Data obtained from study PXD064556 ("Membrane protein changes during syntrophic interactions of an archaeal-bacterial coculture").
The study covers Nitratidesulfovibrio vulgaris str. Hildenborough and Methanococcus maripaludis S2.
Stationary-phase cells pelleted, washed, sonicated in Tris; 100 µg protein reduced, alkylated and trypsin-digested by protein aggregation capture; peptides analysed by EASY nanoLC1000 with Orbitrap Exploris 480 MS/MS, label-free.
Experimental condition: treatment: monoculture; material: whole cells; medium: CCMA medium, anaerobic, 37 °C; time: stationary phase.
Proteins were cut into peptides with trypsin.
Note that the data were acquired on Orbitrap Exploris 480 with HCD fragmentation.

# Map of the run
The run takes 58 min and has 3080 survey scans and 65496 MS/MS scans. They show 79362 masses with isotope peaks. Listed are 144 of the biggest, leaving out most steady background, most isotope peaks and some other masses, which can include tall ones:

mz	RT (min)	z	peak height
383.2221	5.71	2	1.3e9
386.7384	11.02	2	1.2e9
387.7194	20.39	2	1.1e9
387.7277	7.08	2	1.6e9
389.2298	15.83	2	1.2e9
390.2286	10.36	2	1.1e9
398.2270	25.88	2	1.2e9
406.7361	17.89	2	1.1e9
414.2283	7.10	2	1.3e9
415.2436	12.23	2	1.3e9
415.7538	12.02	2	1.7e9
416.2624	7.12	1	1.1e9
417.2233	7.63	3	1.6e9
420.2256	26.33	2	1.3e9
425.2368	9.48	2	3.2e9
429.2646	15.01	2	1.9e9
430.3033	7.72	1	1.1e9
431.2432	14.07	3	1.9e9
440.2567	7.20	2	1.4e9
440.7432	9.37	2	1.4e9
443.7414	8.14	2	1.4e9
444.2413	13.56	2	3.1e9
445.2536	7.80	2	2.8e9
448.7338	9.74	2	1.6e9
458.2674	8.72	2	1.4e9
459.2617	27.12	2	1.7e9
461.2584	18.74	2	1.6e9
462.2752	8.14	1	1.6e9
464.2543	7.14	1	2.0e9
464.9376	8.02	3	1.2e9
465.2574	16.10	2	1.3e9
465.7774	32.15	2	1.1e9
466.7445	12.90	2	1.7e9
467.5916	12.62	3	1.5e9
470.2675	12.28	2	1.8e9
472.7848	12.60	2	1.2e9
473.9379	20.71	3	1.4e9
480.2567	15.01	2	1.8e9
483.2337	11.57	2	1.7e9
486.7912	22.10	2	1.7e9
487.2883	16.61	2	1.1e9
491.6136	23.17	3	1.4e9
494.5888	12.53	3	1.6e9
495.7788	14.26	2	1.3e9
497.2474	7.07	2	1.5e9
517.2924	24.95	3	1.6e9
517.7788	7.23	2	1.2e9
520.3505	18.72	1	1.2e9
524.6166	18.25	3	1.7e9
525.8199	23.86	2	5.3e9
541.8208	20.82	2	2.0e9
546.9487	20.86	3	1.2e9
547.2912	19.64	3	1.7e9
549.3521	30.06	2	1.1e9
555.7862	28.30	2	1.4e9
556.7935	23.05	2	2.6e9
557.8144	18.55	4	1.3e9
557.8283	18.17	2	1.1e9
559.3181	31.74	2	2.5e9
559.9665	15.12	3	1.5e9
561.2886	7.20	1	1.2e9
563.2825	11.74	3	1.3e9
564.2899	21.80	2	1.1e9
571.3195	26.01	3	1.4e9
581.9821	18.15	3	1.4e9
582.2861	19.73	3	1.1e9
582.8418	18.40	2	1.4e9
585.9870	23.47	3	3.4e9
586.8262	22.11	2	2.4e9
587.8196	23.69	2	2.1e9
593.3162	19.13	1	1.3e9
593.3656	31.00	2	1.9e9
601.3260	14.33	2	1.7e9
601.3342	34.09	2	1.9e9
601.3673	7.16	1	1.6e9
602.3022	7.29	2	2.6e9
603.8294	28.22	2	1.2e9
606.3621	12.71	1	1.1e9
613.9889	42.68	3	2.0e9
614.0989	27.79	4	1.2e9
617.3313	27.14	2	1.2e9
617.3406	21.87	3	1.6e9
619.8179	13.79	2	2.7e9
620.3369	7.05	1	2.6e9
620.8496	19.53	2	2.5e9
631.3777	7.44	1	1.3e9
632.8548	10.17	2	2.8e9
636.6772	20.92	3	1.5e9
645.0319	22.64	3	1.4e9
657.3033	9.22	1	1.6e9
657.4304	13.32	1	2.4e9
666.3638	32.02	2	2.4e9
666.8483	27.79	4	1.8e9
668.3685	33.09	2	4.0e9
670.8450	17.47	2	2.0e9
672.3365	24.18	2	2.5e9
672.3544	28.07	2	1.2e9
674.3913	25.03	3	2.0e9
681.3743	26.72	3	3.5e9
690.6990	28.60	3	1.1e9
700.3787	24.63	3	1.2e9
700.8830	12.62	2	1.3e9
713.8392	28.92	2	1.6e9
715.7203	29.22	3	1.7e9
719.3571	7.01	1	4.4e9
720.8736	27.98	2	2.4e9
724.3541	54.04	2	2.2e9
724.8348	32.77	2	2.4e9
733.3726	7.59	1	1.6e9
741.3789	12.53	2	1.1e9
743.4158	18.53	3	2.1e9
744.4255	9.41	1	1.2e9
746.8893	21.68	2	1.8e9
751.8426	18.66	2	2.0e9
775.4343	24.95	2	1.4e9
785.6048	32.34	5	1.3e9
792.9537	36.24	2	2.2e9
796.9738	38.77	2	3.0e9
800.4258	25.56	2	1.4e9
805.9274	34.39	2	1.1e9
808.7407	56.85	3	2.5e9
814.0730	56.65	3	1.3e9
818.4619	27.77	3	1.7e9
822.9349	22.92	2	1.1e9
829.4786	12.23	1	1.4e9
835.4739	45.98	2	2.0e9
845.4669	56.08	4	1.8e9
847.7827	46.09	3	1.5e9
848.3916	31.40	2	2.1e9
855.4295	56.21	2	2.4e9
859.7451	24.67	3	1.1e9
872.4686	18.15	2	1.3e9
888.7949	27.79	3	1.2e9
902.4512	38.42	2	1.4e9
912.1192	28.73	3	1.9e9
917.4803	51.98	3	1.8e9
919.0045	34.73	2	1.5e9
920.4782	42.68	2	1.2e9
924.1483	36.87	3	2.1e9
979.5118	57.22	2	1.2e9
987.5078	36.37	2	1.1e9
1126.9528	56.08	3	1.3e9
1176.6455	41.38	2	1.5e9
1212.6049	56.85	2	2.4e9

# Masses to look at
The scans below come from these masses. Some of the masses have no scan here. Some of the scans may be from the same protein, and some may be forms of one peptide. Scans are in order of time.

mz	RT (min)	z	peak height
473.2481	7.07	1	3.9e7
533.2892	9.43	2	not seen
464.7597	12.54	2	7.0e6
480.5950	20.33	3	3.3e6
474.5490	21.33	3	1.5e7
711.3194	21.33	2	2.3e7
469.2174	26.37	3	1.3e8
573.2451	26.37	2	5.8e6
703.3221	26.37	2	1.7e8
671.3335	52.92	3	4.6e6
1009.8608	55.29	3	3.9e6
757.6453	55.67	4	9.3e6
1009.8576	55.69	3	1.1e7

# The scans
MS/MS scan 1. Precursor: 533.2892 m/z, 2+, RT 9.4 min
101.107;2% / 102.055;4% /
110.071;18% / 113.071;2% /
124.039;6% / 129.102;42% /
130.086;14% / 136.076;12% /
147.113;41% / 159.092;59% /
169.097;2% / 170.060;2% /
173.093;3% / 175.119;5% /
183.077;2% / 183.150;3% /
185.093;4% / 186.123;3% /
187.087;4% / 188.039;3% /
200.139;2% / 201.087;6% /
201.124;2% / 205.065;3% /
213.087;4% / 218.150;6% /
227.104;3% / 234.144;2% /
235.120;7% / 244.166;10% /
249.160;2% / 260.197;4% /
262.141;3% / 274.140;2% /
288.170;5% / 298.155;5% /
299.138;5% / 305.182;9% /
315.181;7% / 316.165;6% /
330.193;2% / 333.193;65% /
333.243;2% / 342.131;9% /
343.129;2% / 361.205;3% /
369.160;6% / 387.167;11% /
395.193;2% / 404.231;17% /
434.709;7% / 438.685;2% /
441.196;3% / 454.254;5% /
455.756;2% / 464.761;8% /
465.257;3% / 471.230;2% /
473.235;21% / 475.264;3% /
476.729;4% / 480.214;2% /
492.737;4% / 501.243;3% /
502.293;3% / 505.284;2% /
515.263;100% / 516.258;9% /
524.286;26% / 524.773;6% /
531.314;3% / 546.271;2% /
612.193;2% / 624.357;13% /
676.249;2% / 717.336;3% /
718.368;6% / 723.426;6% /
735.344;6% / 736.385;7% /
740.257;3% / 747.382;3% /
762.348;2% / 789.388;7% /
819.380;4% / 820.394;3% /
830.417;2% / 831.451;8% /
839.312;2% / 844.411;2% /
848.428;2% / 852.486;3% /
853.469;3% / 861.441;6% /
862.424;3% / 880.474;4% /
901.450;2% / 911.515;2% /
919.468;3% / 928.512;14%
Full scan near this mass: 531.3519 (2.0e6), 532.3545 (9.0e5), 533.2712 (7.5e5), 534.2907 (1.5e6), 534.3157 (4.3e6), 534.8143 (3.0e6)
Proposed peptide: HPLTDNGIAK (99%)
Protein: Probable transaldolase (tal, Q6LXP1)
Fragment ions:
101.107,immonium K
110.071,immonium H
129.102,y1-H2O
130.086,y1-NH3
147.113,y1
200.139,y2-H2O
201.124,y2-NH3
218.150,y2
235.120,b2
330.193,b3-H2O
455.756,y9-H2O++
464.761,y9++
524.286,precursor-H2O++
524.773,precursor-NH3++
546.271,b5-H2O
717.336,b7-H2O
718.368,y7
735.344,b7
830.417,b8-H2O
831.451,y8
848.428,b8
901.450,b9-H2O
919.468,b9
928.512,y9

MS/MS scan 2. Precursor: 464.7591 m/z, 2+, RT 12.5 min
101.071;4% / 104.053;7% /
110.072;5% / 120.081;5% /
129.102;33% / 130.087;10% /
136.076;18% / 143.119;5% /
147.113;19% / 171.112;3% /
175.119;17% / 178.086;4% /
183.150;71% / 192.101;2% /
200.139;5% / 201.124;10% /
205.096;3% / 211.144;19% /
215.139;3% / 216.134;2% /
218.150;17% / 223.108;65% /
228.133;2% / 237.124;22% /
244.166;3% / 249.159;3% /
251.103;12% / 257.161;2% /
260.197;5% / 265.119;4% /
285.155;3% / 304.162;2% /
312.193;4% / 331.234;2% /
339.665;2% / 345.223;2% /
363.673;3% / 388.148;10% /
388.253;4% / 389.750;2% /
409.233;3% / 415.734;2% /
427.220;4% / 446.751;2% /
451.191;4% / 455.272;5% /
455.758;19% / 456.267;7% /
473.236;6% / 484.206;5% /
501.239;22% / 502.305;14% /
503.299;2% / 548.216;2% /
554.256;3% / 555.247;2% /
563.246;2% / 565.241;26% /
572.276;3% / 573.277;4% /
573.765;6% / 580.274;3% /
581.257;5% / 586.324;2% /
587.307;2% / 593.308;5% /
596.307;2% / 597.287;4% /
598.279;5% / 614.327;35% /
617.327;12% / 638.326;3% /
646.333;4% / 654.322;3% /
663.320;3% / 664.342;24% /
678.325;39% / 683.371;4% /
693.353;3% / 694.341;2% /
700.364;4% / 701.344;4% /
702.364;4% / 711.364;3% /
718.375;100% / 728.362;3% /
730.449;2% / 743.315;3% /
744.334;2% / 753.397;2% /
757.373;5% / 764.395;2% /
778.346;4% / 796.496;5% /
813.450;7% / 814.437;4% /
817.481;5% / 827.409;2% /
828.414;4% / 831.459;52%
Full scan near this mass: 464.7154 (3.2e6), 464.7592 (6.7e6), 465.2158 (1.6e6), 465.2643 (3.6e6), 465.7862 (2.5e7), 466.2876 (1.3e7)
Compared with scan 1, this peptide measures about 137.06 Da lighter. Shared peaks include scan 1's y1, y2, y7 and y8. Moved by the same mass: scan 1's b7 to 598.279 (b6 here), b8 to 711.364 (b7 here).
Proposed peptide: PLTDNGIAK (99%)
Protein: Probable transaldolase (tal, Q6LXP1)
Fragment ions:
129.102,y1-H2O
130.087,y1-NH3
143.119,internal GI-CO
147.113,y1
171.112,internal GI
183.150,a2
200.139,y2-H2O
201.124,y2-NH3
211.144,b2
215.139,internal LT
218.150,y2
285.155,internal NGI
312.193,b3
331.234,y3
388.148,internal TDNG
388.253,y4
427.220,b4
455.758,precursor-H2O++
502.305,y5
580.274,b6-H2O
581.257,b6-NH3
598.279,b6
617.327,y6
683.371,a7
693.353,b7-H2O
694.341,b7-NH3
700.364,y7-H2O
701.344,y7-NH3
711.364,b7
718.375,y7
764.395,b8-H2O
813.450,y8-H2O
814.437,y8-NH3
831.459,y8

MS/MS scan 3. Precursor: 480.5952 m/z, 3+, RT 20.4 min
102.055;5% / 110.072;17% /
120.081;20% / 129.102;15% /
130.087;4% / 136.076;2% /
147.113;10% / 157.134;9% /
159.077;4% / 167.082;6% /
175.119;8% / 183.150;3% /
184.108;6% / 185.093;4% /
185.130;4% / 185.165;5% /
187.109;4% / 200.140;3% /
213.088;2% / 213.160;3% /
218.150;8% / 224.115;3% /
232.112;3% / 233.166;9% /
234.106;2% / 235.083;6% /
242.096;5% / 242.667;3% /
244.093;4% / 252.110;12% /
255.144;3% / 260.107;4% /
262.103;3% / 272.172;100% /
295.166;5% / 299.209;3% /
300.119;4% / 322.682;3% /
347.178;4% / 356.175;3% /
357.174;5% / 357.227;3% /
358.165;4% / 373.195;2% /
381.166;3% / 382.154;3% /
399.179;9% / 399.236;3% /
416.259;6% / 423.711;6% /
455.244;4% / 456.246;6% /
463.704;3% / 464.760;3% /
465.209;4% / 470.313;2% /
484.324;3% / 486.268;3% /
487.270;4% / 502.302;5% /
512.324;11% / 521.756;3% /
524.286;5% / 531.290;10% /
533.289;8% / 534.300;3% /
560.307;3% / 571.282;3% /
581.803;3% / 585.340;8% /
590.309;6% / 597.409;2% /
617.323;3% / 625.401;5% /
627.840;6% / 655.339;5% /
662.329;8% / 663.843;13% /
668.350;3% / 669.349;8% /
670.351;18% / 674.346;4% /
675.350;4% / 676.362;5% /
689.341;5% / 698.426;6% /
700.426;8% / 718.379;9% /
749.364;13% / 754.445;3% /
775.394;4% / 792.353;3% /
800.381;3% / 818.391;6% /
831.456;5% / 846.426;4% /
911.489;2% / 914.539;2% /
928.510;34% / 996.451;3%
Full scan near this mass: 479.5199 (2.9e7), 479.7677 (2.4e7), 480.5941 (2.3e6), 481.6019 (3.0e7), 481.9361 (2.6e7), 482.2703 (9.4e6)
Against scan 1, the neutral mass is about 374.20 Da heavier. Shared peaks include scan 1's y1, y2, y7, y8, y9 and y9++.
Proposed peptide: LFNHPLTDNGIAK (99%)
Protein: Probable transaldolase (tal, Q6LXP1)
Fragment ions:
110.072,immonium H
120.081,immonium F
129.102,y1-H2O
130.087,y1-NH3
147.113,y1
200.140,y2-H2O
218.150,y2
233.166,a2
399.179,internal FNH
456.246,y9-NH3++
464.760,y9++
502.302,y5
524.286,y10-H2O++
533.289,y10++
581.803,y11-NH3++
590.309,y11++
617.323,y6
655.339,y12-NH3++
663.843,y12++
718.379,y7
831.456,y8
911.489,y9-NH3
928.510,y9

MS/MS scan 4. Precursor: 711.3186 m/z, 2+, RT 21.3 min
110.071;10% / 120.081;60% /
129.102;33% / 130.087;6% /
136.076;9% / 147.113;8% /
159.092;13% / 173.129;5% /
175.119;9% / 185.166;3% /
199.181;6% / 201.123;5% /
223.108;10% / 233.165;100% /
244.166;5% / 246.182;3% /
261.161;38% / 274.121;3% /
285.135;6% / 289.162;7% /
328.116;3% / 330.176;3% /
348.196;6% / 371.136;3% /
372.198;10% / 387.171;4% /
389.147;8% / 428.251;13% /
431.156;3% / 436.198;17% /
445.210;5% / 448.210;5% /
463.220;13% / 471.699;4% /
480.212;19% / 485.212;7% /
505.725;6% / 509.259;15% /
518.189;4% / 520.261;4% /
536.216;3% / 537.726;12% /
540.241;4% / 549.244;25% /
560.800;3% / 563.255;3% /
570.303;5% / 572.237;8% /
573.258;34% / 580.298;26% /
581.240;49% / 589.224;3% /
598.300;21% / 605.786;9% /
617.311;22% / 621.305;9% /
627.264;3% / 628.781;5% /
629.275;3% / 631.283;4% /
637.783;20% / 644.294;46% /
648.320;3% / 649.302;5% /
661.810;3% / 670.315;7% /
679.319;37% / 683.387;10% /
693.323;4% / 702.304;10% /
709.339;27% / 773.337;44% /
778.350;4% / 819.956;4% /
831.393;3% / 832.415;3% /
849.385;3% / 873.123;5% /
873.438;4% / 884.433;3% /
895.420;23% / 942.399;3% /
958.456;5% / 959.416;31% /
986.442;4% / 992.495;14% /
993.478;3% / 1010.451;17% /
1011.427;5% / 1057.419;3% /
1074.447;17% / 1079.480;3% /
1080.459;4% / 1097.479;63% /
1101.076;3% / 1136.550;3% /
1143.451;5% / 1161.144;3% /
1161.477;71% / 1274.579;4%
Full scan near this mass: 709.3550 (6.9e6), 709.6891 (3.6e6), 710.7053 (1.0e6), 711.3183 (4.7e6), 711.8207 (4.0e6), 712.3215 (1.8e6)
Proposed peptide: FLSDWEAHM(ox)NR (99%)
Protein: Probable transaldolase (tal, Q6LXP1)
Fragment ions:
110.071,immonium H
120.081,immonium F
159.092,immonium W
173.129,internal LS-CO
175.119,y1
201.123,internal LS
233.165,a2
261.161,b2
289.162,y2
348.196,b3
371.136,internal SDW-H2O
372.198,y3-CH4SO
387.171,y6++
389.147,internal SDW
431.156,internal DWE
436.198,y3
445.210,b4-H2O
448.210,y7-CH4SO++
463.220,b4
471.699,y7-NH3++
480.212,y7++
505.725,y8-CH4SO++
509.259,y4-CH4SO
518.189,internal SDWE
537.726,y8++
549.244,y9-CH4SO++
572.237,y9-H2O++
573.258,y4
580.298,y5-CH4SO
581.240,y9++
605.786,y10-CH4SO++
621.305,a5
627.264,y5-NH3
628.781,y10-H2O++
629.275,y10-NH3++
631.283,b5-H2O
637.783,y10++
644.294,y5
649.302,b5
679.319,precursor-CH4SO++
709.339,y6-CH4SO
773.337,y6
778.350,b6
849.385,b7
895.420,y7-CH4SO
942.399,y7-NH3
959.416,y7
986.442,b8
1010.451,y8-CH4SO
1057.419,y8-NH3
1074.447,y8
1097.479,y9-CH4SO
1161.477,y9

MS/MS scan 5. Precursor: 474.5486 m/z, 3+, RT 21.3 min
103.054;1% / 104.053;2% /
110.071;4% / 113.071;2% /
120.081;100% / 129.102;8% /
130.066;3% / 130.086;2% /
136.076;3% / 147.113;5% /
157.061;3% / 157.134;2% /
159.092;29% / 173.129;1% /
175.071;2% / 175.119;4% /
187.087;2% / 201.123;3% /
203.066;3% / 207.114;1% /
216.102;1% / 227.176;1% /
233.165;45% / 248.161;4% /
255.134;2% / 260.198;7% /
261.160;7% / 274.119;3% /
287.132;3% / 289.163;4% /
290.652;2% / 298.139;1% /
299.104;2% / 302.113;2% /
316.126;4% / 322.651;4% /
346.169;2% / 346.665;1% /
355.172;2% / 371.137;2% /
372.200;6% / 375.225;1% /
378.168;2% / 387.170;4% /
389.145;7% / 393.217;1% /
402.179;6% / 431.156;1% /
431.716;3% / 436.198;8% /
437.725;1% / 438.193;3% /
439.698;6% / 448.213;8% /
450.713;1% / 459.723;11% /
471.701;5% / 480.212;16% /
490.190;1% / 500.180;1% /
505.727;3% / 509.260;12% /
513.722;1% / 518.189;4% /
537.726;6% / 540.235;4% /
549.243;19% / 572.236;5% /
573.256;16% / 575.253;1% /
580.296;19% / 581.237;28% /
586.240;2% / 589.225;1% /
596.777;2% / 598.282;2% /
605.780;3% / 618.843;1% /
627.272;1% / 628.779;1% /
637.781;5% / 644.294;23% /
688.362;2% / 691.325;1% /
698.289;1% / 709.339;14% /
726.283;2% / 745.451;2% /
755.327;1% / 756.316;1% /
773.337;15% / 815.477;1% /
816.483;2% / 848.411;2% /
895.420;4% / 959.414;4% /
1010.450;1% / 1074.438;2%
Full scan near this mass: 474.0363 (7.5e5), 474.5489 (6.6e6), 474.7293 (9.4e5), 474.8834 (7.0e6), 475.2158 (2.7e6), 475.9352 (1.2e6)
The same neutral mass as scan 4, in a different charge state and at about the same time. Recurring here: scan 4's y6, y6++, y7, y7++, y8, y8++, y9++ and y10++.
Proposed peptide: FLSDWEAHM(ox)NR (99%)
Protein: Probable transaldolase (tal, Q6LXP1)
Fragment ions:
104.053,immonium M
110.071,immonium H
120.081,immonium F
159.092,immonium W
173.129,internal LS-CO
175.071,internal SD-CO
175.119,y1
201.123,internal LS
203.066,internal SD
233.165,a2
255.134,y4-CH4SO++
261.160,b2
274.119,internal DW-CO
287.132,y4++
289.163,y2
290.652,y5-CH4SO++
302.113,internal DW
322.651,y5++
355.172,y6-CH4SO++
371.137,internal SDW-H2O
372.200,y3-CH4SO
378.168,y6-H2O++
387.170,y6++
389.145,internal SDW
431.156,internal DWE
436.198,y3
448.213,y7-CH4SO++
471.701,y7-NH3++
480.212,y7++
505.727,y8-CH4SO++
509.260,y4-CH4SO
518.189,internal SDWE
537.726,y8++
549.243,y9-CH4SO++
572.236,y9-H2O++
573.256,y4
580.296,y5-CH4SO
581.237,y9++
605.780,y10-CH4SO++
627.272,y5-NH3
628.779,y10-H2O++
637.781,y10++
644.294,y5
709.339,y6-CH4SO
755.327,y6-H2O
756.316,y6-NH3
773.337,y6
895.420,y7-CH4SO
959.414,y7
1010.450,y8-CH4SO
1074.438,y8

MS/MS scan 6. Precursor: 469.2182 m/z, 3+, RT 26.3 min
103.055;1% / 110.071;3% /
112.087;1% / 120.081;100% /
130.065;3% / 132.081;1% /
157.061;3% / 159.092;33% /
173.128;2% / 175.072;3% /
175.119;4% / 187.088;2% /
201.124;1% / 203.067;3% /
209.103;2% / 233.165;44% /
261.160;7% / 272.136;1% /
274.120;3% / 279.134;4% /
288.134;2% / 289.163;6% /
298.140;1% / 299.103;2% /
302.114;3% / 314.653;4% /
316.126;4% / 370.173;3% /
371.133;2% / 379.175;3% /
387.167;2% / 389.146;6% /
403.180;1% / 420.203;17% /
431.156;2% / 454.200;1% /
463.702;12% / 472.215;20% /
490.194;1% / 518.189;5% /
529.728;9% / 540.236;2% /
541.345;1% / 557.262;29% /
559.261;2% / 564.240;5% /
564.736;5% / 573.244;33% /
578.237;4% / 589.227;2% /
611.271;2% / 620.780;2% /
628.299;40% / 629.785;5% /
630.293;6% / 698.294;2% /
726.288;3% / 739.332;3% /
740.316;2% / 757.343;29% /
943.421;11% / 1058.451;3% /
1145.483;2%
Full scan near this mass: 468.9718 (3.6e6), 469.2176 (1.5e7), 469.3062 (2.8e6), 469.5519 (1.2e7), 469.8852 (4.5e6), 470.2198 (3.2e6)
Compared with scan 4, this peptide measures about 15.99 Da lighter. Recurring here: scan 4's b2, y1 and y2. Moved by the same mass, divided by the ion's charge: scan 4's y3 to 420.203, y4 to 557.262, y5 to 628.299, y6 to 757.343, y6++ to 379.175.
Proposed peptide: FLSDWEAHMNR (99%)
Protein: Probable transaldolase (tal, Q6LXP1)
Fragment ions:
110.071,immonium H
112.087,immonium R-NH3
120.081,immonium F
159.092,immonium W
173.128,internal LS-CO
175.072,internal SD-CO
175.119,y1
201.124,internal LS
203.067,internal SD
209.103,internal AH
233.165,a2
261.160,b2
272.136,y2-NH3
274.120,internal DW-CO
279.134,y4++
289.163,y2
302.114,internal DW
314.653,y5++
370.173,y6-H2O++
371.133,internal SDW-H2O
379.175,y6++
387.167,internal WEA
389.146,internal SDW
403.180,y3-NH3
420.203,y3
431.156,internal DWE
463.702,y7-NH3++
472.215,y7++
518.189,internal SDWE
529.728,y8++
540.236,y4-NH3
557.262,y4
564.240,y9-H2O++
564.736,y9-NH3++
573.244,y9++
611.271,y5-NH3
620.780,y10-H2O++
628.299,y5
629.785,y10++
630.293,y10++ 13C
739.332,y6-H2O
740.316,y6-NH3
757.343,y6
943.421,y7
1058.451,y8
1145.483,y9

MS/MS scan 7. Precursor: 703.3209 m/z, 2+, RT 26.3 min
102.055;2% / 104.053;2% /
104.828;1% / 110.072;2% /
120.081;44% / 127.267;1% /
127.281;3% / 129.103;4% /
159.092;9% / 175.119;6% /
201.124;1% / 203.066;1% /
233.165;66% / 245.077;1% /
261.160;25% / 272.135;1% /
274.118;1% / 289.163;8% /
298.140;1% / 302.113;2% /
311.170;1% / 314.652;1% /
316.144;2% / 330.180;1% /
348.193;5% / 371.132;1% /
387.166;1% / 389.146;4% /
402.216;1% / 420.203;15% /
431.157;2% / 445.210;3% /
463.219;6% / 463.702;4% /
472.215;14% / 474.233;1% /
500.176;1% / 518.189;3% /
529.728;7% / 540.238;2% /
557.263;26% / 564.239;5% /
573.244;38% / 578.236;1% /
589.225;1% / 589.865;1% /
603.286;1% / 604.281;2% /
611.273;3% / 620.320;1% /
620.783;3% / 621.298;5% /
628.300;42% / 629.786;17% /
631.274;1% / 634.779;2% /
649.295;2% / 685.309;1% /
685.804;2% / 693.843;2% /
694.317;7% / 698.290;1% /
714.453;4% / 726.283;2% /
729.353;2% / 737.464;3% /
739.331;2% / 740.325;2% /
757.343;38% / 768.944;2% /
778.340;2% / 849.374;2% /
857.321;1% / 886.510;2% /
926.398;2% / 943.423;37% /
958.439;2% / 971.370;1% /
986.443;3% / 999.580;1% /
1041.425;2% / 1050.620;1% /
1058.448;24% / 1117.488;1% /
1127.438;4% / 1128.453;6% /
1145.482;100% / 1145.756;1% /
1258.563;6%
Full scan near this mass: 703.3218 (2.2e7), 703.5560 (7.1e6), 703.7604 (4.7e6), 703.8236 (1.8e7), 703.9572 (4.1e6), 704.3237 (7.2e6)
The same neutral mass as scan 6, at another charge and at about the same time. Recurring here: that scan's y6, y7, y7++, y8, y8++, y9, y9++ and y10++.
Proposed peptide: FLSDWEAHMNR (99%)
Protein: Probable transaldolase (tal, Q6LXP1)
Fragment ions:
102.055,immonium E
104.053,immonium M
110.072,immonium H
120.081,immonium F
159.092,immonium W
175.119,y1
201.124,internal LS
203.066,internal SD
233.165,a2
261.160,b2
272.135,y2-NH3
274.118,internal DW-CO
289.163,y2
302.113,internal DW
314.652,y5++
330.180,b3-H2O
348.193,b3
387.166,internal WEA
389.146,internal SDW
420.203,y3
431.157,internal DWE
445.210,b4-H2O
463.219,b4
463.702,y7-NH3++
472.215,y7++
518.189,internal SDWE
529.728,y8++
540.238,y4-NH3
557.263,y4
564.239,y9-H2O++
573.244,y9++
611.273,y5-NH3
620.783,y10-H2O++
628.300,y5
629.786,y10++
649.295,b5
694.317,precursor-H2O++
739.331,y6-H2O
757.343,y6
778.340,b6
849.374,b7
926.398,y7-NH3
943.423,y7
958.439,a8
986.443,b8
1041.425,y8-NH3
1058.448,y8
1117.488,b9
1128.453,y9-NH3
1145.482,y9
1258.563,y10

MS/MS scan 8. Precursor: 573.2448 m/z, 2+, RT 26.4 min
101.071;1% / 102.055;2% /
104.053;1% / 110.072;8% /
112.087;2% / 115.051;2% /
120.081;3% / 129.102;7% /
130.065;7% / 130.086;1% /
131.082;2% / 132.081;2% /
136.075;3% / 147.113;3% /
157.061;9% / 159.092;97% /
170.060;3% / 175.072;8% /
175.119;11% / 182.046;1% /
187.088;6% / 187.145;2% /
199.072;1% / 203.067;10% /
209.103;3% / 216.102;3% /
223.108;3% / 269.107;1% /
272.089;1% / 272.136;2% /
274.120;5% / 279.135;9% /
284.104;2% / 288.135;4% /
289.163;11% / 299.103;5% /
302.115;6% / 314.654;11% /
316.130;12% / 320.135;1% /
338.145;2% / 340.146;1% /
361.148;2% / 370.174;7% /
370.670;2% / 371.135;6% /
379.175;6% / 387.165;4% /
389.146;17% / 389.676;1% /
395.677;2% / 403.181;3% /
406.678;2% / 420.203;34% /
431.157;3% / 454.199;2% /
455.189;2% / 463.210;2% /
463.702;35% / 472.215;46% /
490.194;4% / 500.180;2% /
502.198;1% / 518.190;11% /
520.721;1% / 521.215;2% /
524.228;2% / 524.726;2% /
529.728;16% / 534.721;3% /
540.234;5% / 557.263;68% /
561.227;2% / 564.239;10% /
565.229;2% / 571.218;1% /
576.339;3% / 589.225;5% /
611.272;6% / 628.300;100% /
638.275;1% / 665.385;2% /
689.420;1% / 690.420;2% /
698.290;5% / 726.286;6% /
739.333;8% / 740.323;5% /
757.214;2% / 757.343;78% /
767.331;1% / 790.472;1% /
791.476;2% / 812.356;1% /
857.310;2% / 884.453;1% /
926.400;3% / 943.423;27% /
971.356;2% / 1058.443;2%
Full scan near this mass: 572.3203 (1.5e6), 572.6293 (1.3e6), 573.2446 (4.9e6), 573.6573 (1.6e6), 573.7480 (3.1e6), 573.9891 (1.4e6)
Compared with scan 7, this peptide measures about 260.15 Da lighter. The two peak together, so the shorter may have broken off the longer in the ion source. The peaks in common include that scan's y4, y5, y5++, y6, y7, y7++, y8 and y8++. Shifted by that mass: that scan's b4 to 203.067 (b2 here), b5 to 389.146 (b3 here), b6 to 518.190 (b4 here), b7 to 589.225 (b5 here), b8 to 726.286 (b6 here).
Proposed peptide: SDWEAHMNR (99%)
Protein: Probable transaldolase (tal, Q6LXP1)
Fragment ions:
102.055,immonium E
104.053,immonium M
110.072,immonium H
112.087,immonium R-NH3
159.092,immonium W
175.072,a2
175.119,y1
203.067,b2
209.103,internal AH
269.107,internal HM
272.136,y2-NH3
274.120,internal DW-CO
279.135,y4++
288.135,internal WE-CO
289.163,y2
302.115,internal DW
314.654,y5++
316.130,internal WE
320.135,internal EAH-H2O
338.145,internal EAH
340.146,internal AHM
361.148,a3
370.174,y6-H2O++
371.135,b3-H2O
379.175,y6++
387.165,internal WEA
389.146,b3
403.181,y3-NH3
420.203,y3
431.157,internal DWE
463.210,y7-H2O++
463.702,y7-NH3++
472.215,y7++
490.194,a4
500.180,b4-H2O
502.198,internal DWEA
518.190,b4
520.721,y8-H2O++
521.215,y8-NH3++
524.228,internal WEAH
529.728,y8++
540.234,y4-NH3
557.263,y4
564.239,precursor-H2O++
571.218,b5-H2O
589.225,b5
611.272,y5-NH3
628.300,y5
698.290,a6
726.286,b6
739.333,y6-H2O
740.323,y6-NH3
757.343,y6
926.400,y7-NH3
943.423,y7
1058.443,y8

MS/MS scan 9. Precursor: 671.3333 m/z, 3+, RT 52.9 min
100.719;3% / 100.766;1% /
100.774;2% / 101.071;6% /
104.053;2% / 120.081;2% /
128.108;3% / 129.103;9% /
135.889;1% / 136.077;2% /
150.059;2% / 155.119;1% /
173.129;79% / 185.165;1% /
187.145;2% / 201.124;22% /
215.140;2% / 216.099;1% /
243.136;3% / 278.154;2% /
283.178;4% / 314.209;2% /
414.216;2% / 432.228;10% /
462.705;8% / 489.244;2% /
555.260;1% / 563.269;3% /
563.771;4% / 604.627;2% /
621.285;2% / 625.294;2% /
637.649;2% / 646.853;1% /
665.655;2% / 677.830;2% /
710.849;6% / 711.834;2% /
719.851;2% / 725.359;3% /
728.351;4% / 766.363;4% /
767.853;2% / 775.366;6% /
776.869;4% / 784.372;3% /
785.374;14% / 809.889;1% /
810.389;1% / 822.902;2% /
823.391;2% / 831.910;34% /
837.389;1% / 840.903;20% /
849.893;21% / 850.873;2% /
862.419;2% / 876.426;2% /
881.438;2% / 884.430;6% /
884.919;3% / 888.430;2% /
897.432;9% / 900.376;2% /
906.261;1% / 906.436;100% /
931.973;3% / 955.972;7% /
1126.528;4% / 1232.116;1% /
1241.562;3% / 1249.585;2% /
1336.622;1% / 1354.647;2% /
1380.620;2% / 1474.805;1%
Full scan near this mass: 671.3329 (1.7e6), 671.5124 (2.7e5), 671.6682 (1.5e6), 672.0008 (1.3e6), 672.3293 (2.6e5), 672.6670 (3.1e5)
Proposed peptide: no peptide assigned

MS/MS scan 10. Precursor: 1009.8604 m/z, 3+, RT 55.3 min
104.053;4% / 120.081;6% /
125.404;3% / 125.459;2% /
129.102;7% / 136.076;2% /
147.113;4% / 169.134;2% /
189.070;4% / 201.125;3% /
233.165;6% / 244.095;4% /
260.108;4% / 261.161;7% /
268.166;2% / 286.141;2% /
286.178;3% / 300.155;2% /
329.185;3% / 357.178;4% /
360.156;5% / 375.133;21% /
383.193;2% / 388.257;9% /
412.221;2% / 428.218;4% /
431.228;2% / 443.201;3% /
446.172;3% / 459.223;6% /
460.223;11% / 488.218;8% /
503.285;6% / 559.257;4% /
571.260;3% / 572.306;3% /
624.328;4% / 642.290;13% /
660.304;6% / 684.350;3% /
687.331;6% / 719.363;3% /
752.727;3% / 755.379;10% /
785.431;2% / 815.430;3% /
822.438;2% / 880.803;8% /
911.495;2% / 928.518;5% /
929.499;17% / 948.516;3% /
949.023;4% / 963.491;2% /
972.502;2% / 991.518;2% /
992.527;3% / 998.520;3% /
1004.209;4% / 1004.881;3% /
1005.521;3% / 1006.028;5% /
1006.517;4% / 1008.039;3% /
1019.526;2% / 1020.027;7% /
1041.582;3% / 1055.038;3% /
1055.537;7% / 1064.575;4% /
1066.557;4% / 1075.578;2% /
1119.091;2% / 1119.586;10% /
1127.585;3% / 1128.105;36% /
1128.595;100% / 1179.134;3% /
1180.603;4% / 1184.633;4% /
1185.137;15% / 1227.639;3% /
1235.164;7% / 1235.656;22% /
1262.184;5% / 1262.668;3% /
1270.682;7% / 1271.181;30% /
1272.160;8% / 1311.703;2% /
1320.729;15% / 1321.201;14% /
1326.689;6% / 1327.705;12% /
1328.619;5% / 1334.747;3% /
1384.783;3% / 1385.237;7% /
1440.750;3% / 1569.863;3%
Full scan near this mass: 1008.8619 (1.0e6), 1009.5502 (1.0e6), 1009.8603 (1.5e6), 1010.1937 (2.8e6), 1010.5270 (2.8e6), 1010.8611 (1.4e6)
Proposed peptide: MGADIATIPFDVLDKLFNHPLTDN(deam)GIAK (60%) / MGADIATIPFDVIDKLFNHPLTDN(deam)GIAK (35%)
Mass alone cannot separate the I and L versions.
Protein: Probable transaldolase (tal, Q6LXP1)
Fragment ions (first sequence):
104.053,immonium M
120.081,immonium F
129.102,y1-H2O
147.113,y1
189.070,b2
201.125,y2-NH3
244.095,internal GAD
260.108,b3
268.166,internal IAT-H2O
286.141,internal N(deam)GI
286.178,internal IAT
300.155,internal ADI
357.178,internal GADI
360.156,internal PFD
375.133,b4
388.257,y4
459.223,internal PFDV
460.223,a5
488.218,b5
503.285,y5
559.257,b6
572.306,internal PFDVL
642.290,b7-H2O
660.304,b7
719.363,y7
755.379,b8-H2O
911.495,y9-H2O
929.499,y9
948.516,y17++
949.023,y17++ 13C
972.502,b18-H2O++
1006.028,y18++
1066.557,y10
1119.091,y20-H2O++
1119.586,y20-NH3++
1128.105,y20++
1180.603,y11
1184.633,y21++
1235.164,y22++
1270.682,y23++
1326.689,b13-H2O
1440.750,y13

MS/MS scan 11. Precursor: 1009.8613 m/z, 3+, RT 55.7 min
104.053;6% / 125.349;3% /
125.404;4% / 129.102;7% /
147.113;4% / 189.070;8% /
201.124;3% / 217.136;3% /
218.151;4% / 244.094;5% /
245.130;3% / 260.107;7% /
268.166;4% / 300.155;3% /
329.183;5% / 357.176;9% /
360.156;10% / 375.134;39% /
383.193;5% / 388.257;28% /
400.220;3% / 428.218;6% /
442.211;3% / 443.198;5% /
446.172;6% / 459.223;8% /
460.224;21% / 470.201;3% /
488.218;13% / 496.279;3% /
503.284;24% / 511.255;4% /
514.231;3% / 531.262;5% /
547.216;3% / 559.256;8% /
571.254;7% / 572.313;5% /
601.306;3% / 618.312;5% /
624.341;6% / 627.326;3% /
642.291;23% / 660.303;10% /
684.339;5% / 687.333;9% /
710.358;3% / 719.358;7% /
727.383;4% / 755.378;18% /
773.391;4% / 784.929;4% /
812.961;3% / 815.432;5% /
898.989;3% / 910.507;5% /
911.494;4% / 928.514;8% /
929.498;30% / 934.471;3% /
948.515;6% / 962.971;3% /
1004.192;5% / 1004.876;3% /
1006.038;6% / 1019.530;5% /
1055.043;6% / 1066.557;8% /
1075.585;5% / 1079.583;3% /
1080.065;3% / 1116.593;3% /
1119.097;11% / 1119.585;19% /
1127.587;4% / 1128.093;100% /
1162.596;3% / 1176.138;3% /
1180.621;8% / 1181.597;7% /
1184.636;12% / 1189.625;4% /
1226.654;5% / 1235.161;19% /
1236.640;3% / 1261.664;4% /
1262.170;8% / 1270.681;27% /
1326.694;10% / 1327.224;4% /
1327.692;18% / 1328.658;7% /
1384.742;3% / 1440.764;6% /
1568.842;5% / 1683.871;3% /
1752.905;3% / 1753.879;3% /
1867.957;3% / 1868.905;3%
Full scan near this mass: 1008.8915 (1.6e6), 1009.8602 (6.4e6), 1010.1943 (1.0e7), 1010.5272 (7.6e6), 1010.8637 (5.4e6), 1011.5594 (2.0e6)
Relative to scan 2, this peptide measures about 2099.06 Da heavier. Shared peaks include that scan's y1, y2 and y4.
Proposed peptide: MGADIATIPFDVLDKLFNHPLTDN(deam)GIAK (60%) / MGADIATIPFDVIDKLFNHPLTDN(deam)GIAK (35%)
Mass alone cannot separate the I and L versions.
Protein: Probable transaldolase (tal, Q6LXP1)
Fragment ions (first sequence):
104.053,immonium M
129.102,y1-H2O
147.113,y1
189.070,b2
201.124,y2-NH3
217.136,internal PF-CO
218.151,y2
244.094,internal GAD
245.130,internal PF
260.107,b3
300.155,internal ADI
357.176,internal GADI
360.156,internal PFD
375.134,b4
388.257,y4
459.223,internal PFDV
460.224,a5
488.218,b5
503.284,y5
531.262,a6
559.256,b6
572.313,internal PFDVL
618.312,y6
642.291,b7-H2O
660.303,b7
687.333,internal PFDVLD
719.358,y7
755.378,b8-H2O
773.391,b8
784.929,y14++
898.989,y16++
911.494,y9-H2O
929.498,y9
948.515,y17++
1004.192,precursor-NH3+++
1006.038,y18++
1066.557,y10
1119.097,y20-H2O++
1119.585,y20-NH3++
1128.093,y20++
1162.596,y11-H2O
1184.636,y21++
1226.654,y22-NH3++
1235.161,y22++
1261.664,y23-H2O++
1262.170,y23-NH3++
1270.681,y23++
1326.694,b13-H2O
1327.224,y24++
1384.742,y25++
1440.764,y13
1568.842,y14
1683.871,y15

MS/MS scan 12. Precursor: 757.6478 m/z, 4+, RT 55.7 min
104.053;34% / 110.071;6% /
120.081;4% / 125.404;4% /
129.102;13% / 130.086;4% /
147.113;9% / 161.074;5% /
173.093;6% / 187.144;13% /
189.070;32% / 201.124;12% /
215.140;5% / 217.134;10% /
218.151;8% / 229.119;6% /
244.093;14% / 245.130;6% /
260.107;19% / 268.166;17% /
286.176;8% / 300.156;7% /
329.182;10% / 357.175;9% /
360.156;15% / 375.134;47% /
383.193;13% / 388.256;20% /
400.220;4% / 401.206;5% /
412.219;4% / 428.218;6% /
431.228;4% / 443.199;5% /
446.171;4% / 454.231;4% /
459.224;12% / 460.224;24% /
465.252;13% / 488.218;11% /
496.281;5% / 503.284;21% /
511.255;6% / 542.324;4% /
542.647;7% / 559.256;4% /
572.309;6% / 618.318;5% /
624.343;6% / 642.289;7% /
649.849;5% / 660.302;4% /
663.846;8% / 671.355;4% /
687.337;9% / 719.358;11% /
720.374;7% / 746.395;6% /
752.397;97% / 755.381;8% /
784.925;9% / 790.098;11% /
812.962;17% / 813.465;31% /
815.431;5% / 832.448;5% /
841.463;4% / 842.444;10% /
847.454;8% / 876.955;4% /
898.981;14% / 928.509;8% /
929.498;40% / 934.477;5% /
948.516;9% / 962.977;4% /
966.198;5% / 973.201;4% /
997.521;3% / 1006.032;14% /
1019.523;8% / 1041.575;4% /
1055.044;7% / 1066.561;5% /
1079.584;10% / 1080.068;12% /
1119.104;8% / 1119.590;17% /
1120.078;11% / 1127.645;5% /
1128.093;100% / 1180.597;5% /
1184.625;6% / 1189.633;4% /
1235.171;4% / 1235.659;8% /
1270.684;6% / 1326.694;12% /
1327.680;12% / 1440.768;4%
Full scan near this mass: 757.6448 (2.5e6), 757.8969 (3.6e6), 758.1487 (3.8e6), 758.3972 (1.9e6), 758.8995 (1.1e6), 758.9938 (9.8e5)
Against scan 2, this peptide measures about 2099.06 Da heavier. Recurring here: scan 2's y1, y2 and y4.
Proposed peptide: MGADIATIPFDVLDKLFNHPLTDN(deam)GIAK (60%) / MGADIATIPFDVIDKLFNHPLTDN(deam)GIAK (35%)
Mass alone cannot separate the I and L versions.
Protein: Probable transaldolase (tal, Q6LXP1)
Fragment ions (first sequence):
104.053,immonium M
110.071,immonium H
120.081,immonium F
129.102,y1-H2O
130.086,y1-NH3
147.113,y1
161.074,a2
173.093,internal AT
187.144,internal TI-CO
189.070,b2
201.124,y2-NH3
215.140,internal TI
217.134,internal PF-CO
218.151,y2
229.119,internal DI
244.093,internal GAD
245.130,internal PF
260.107,b3
268.166,internal IAT-H2O
286.176,internal IAT
300.156,internal ADI
357.175,internal GADI
360.156,internal PFD
375.134,b4
388.256,y4
401.206,internal DIAT
459.224,internal PFDV
460.224,a5
465.252,y9++
488.218,b5
503.284,y5
559.256,b6
572.309,internal PFDVL
618.318,y6
642.289,b7-H2O
660.302,b7
687.337,internal PFDVLD
719.358,y7
752.397,y20+++
755.381,b8-H2O
784.925,y14++
790.098,y21+++
832.448,y8
842.444,y15++
847.454,y23+++
898.981,y16++
929.498,y9
948.516,y17++
997.521,y18-NH3++
1006.032,y18++
1066.561,y10
1119.590,y20-NH3++
1128.093,y20++
1180.597,y11
1184.625,y21++
1235.171,y22++
1270.684,y23++
1326.694,b13-H2O
1327.680,y12
1440.768,y13

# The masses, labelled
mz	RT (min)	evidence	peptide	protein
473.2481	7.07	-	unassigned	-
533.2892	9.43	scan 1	HPLTDNGIAK	tal
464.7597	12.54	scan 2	PLTDNGIAK	tal
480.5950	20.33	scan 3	LFNHPLTDNGIAK	tal
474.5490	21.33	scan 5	FLSDWEAHM(ox)NR	tal
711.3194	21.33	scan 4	FLSDWEAHM(ox)NR	tal
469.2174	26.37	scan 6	FLSDWEAHMNR	tal
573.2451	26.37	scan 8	SDWEAHMNR	tal
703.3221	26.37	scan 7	FLSDWEAHMNR	tal
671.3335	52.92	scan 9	unassigned	-
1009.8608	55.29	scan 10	MGADIATIPFDVLDKLFNHPLTDN(deam)GIAK (I or L uncertain)	tal
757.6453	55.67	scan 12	MGADIATIPFDVLDKLFNHPLTDN(deam)GIAK (I or L uncertain)	tal
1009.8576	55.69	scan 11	MGADIATIPFDVLDKLFNHPLTDN(deam)GIAK (I or L uncertain)	tal

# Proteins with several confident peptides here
- Scans 1, 2, 3, 4, 5, 6, 7, 8, 10, 11 and 12: 6 peptides of Probable transaldolase (tal, Q6LXP1). These scans cover residues 177-215 of its 215 residues.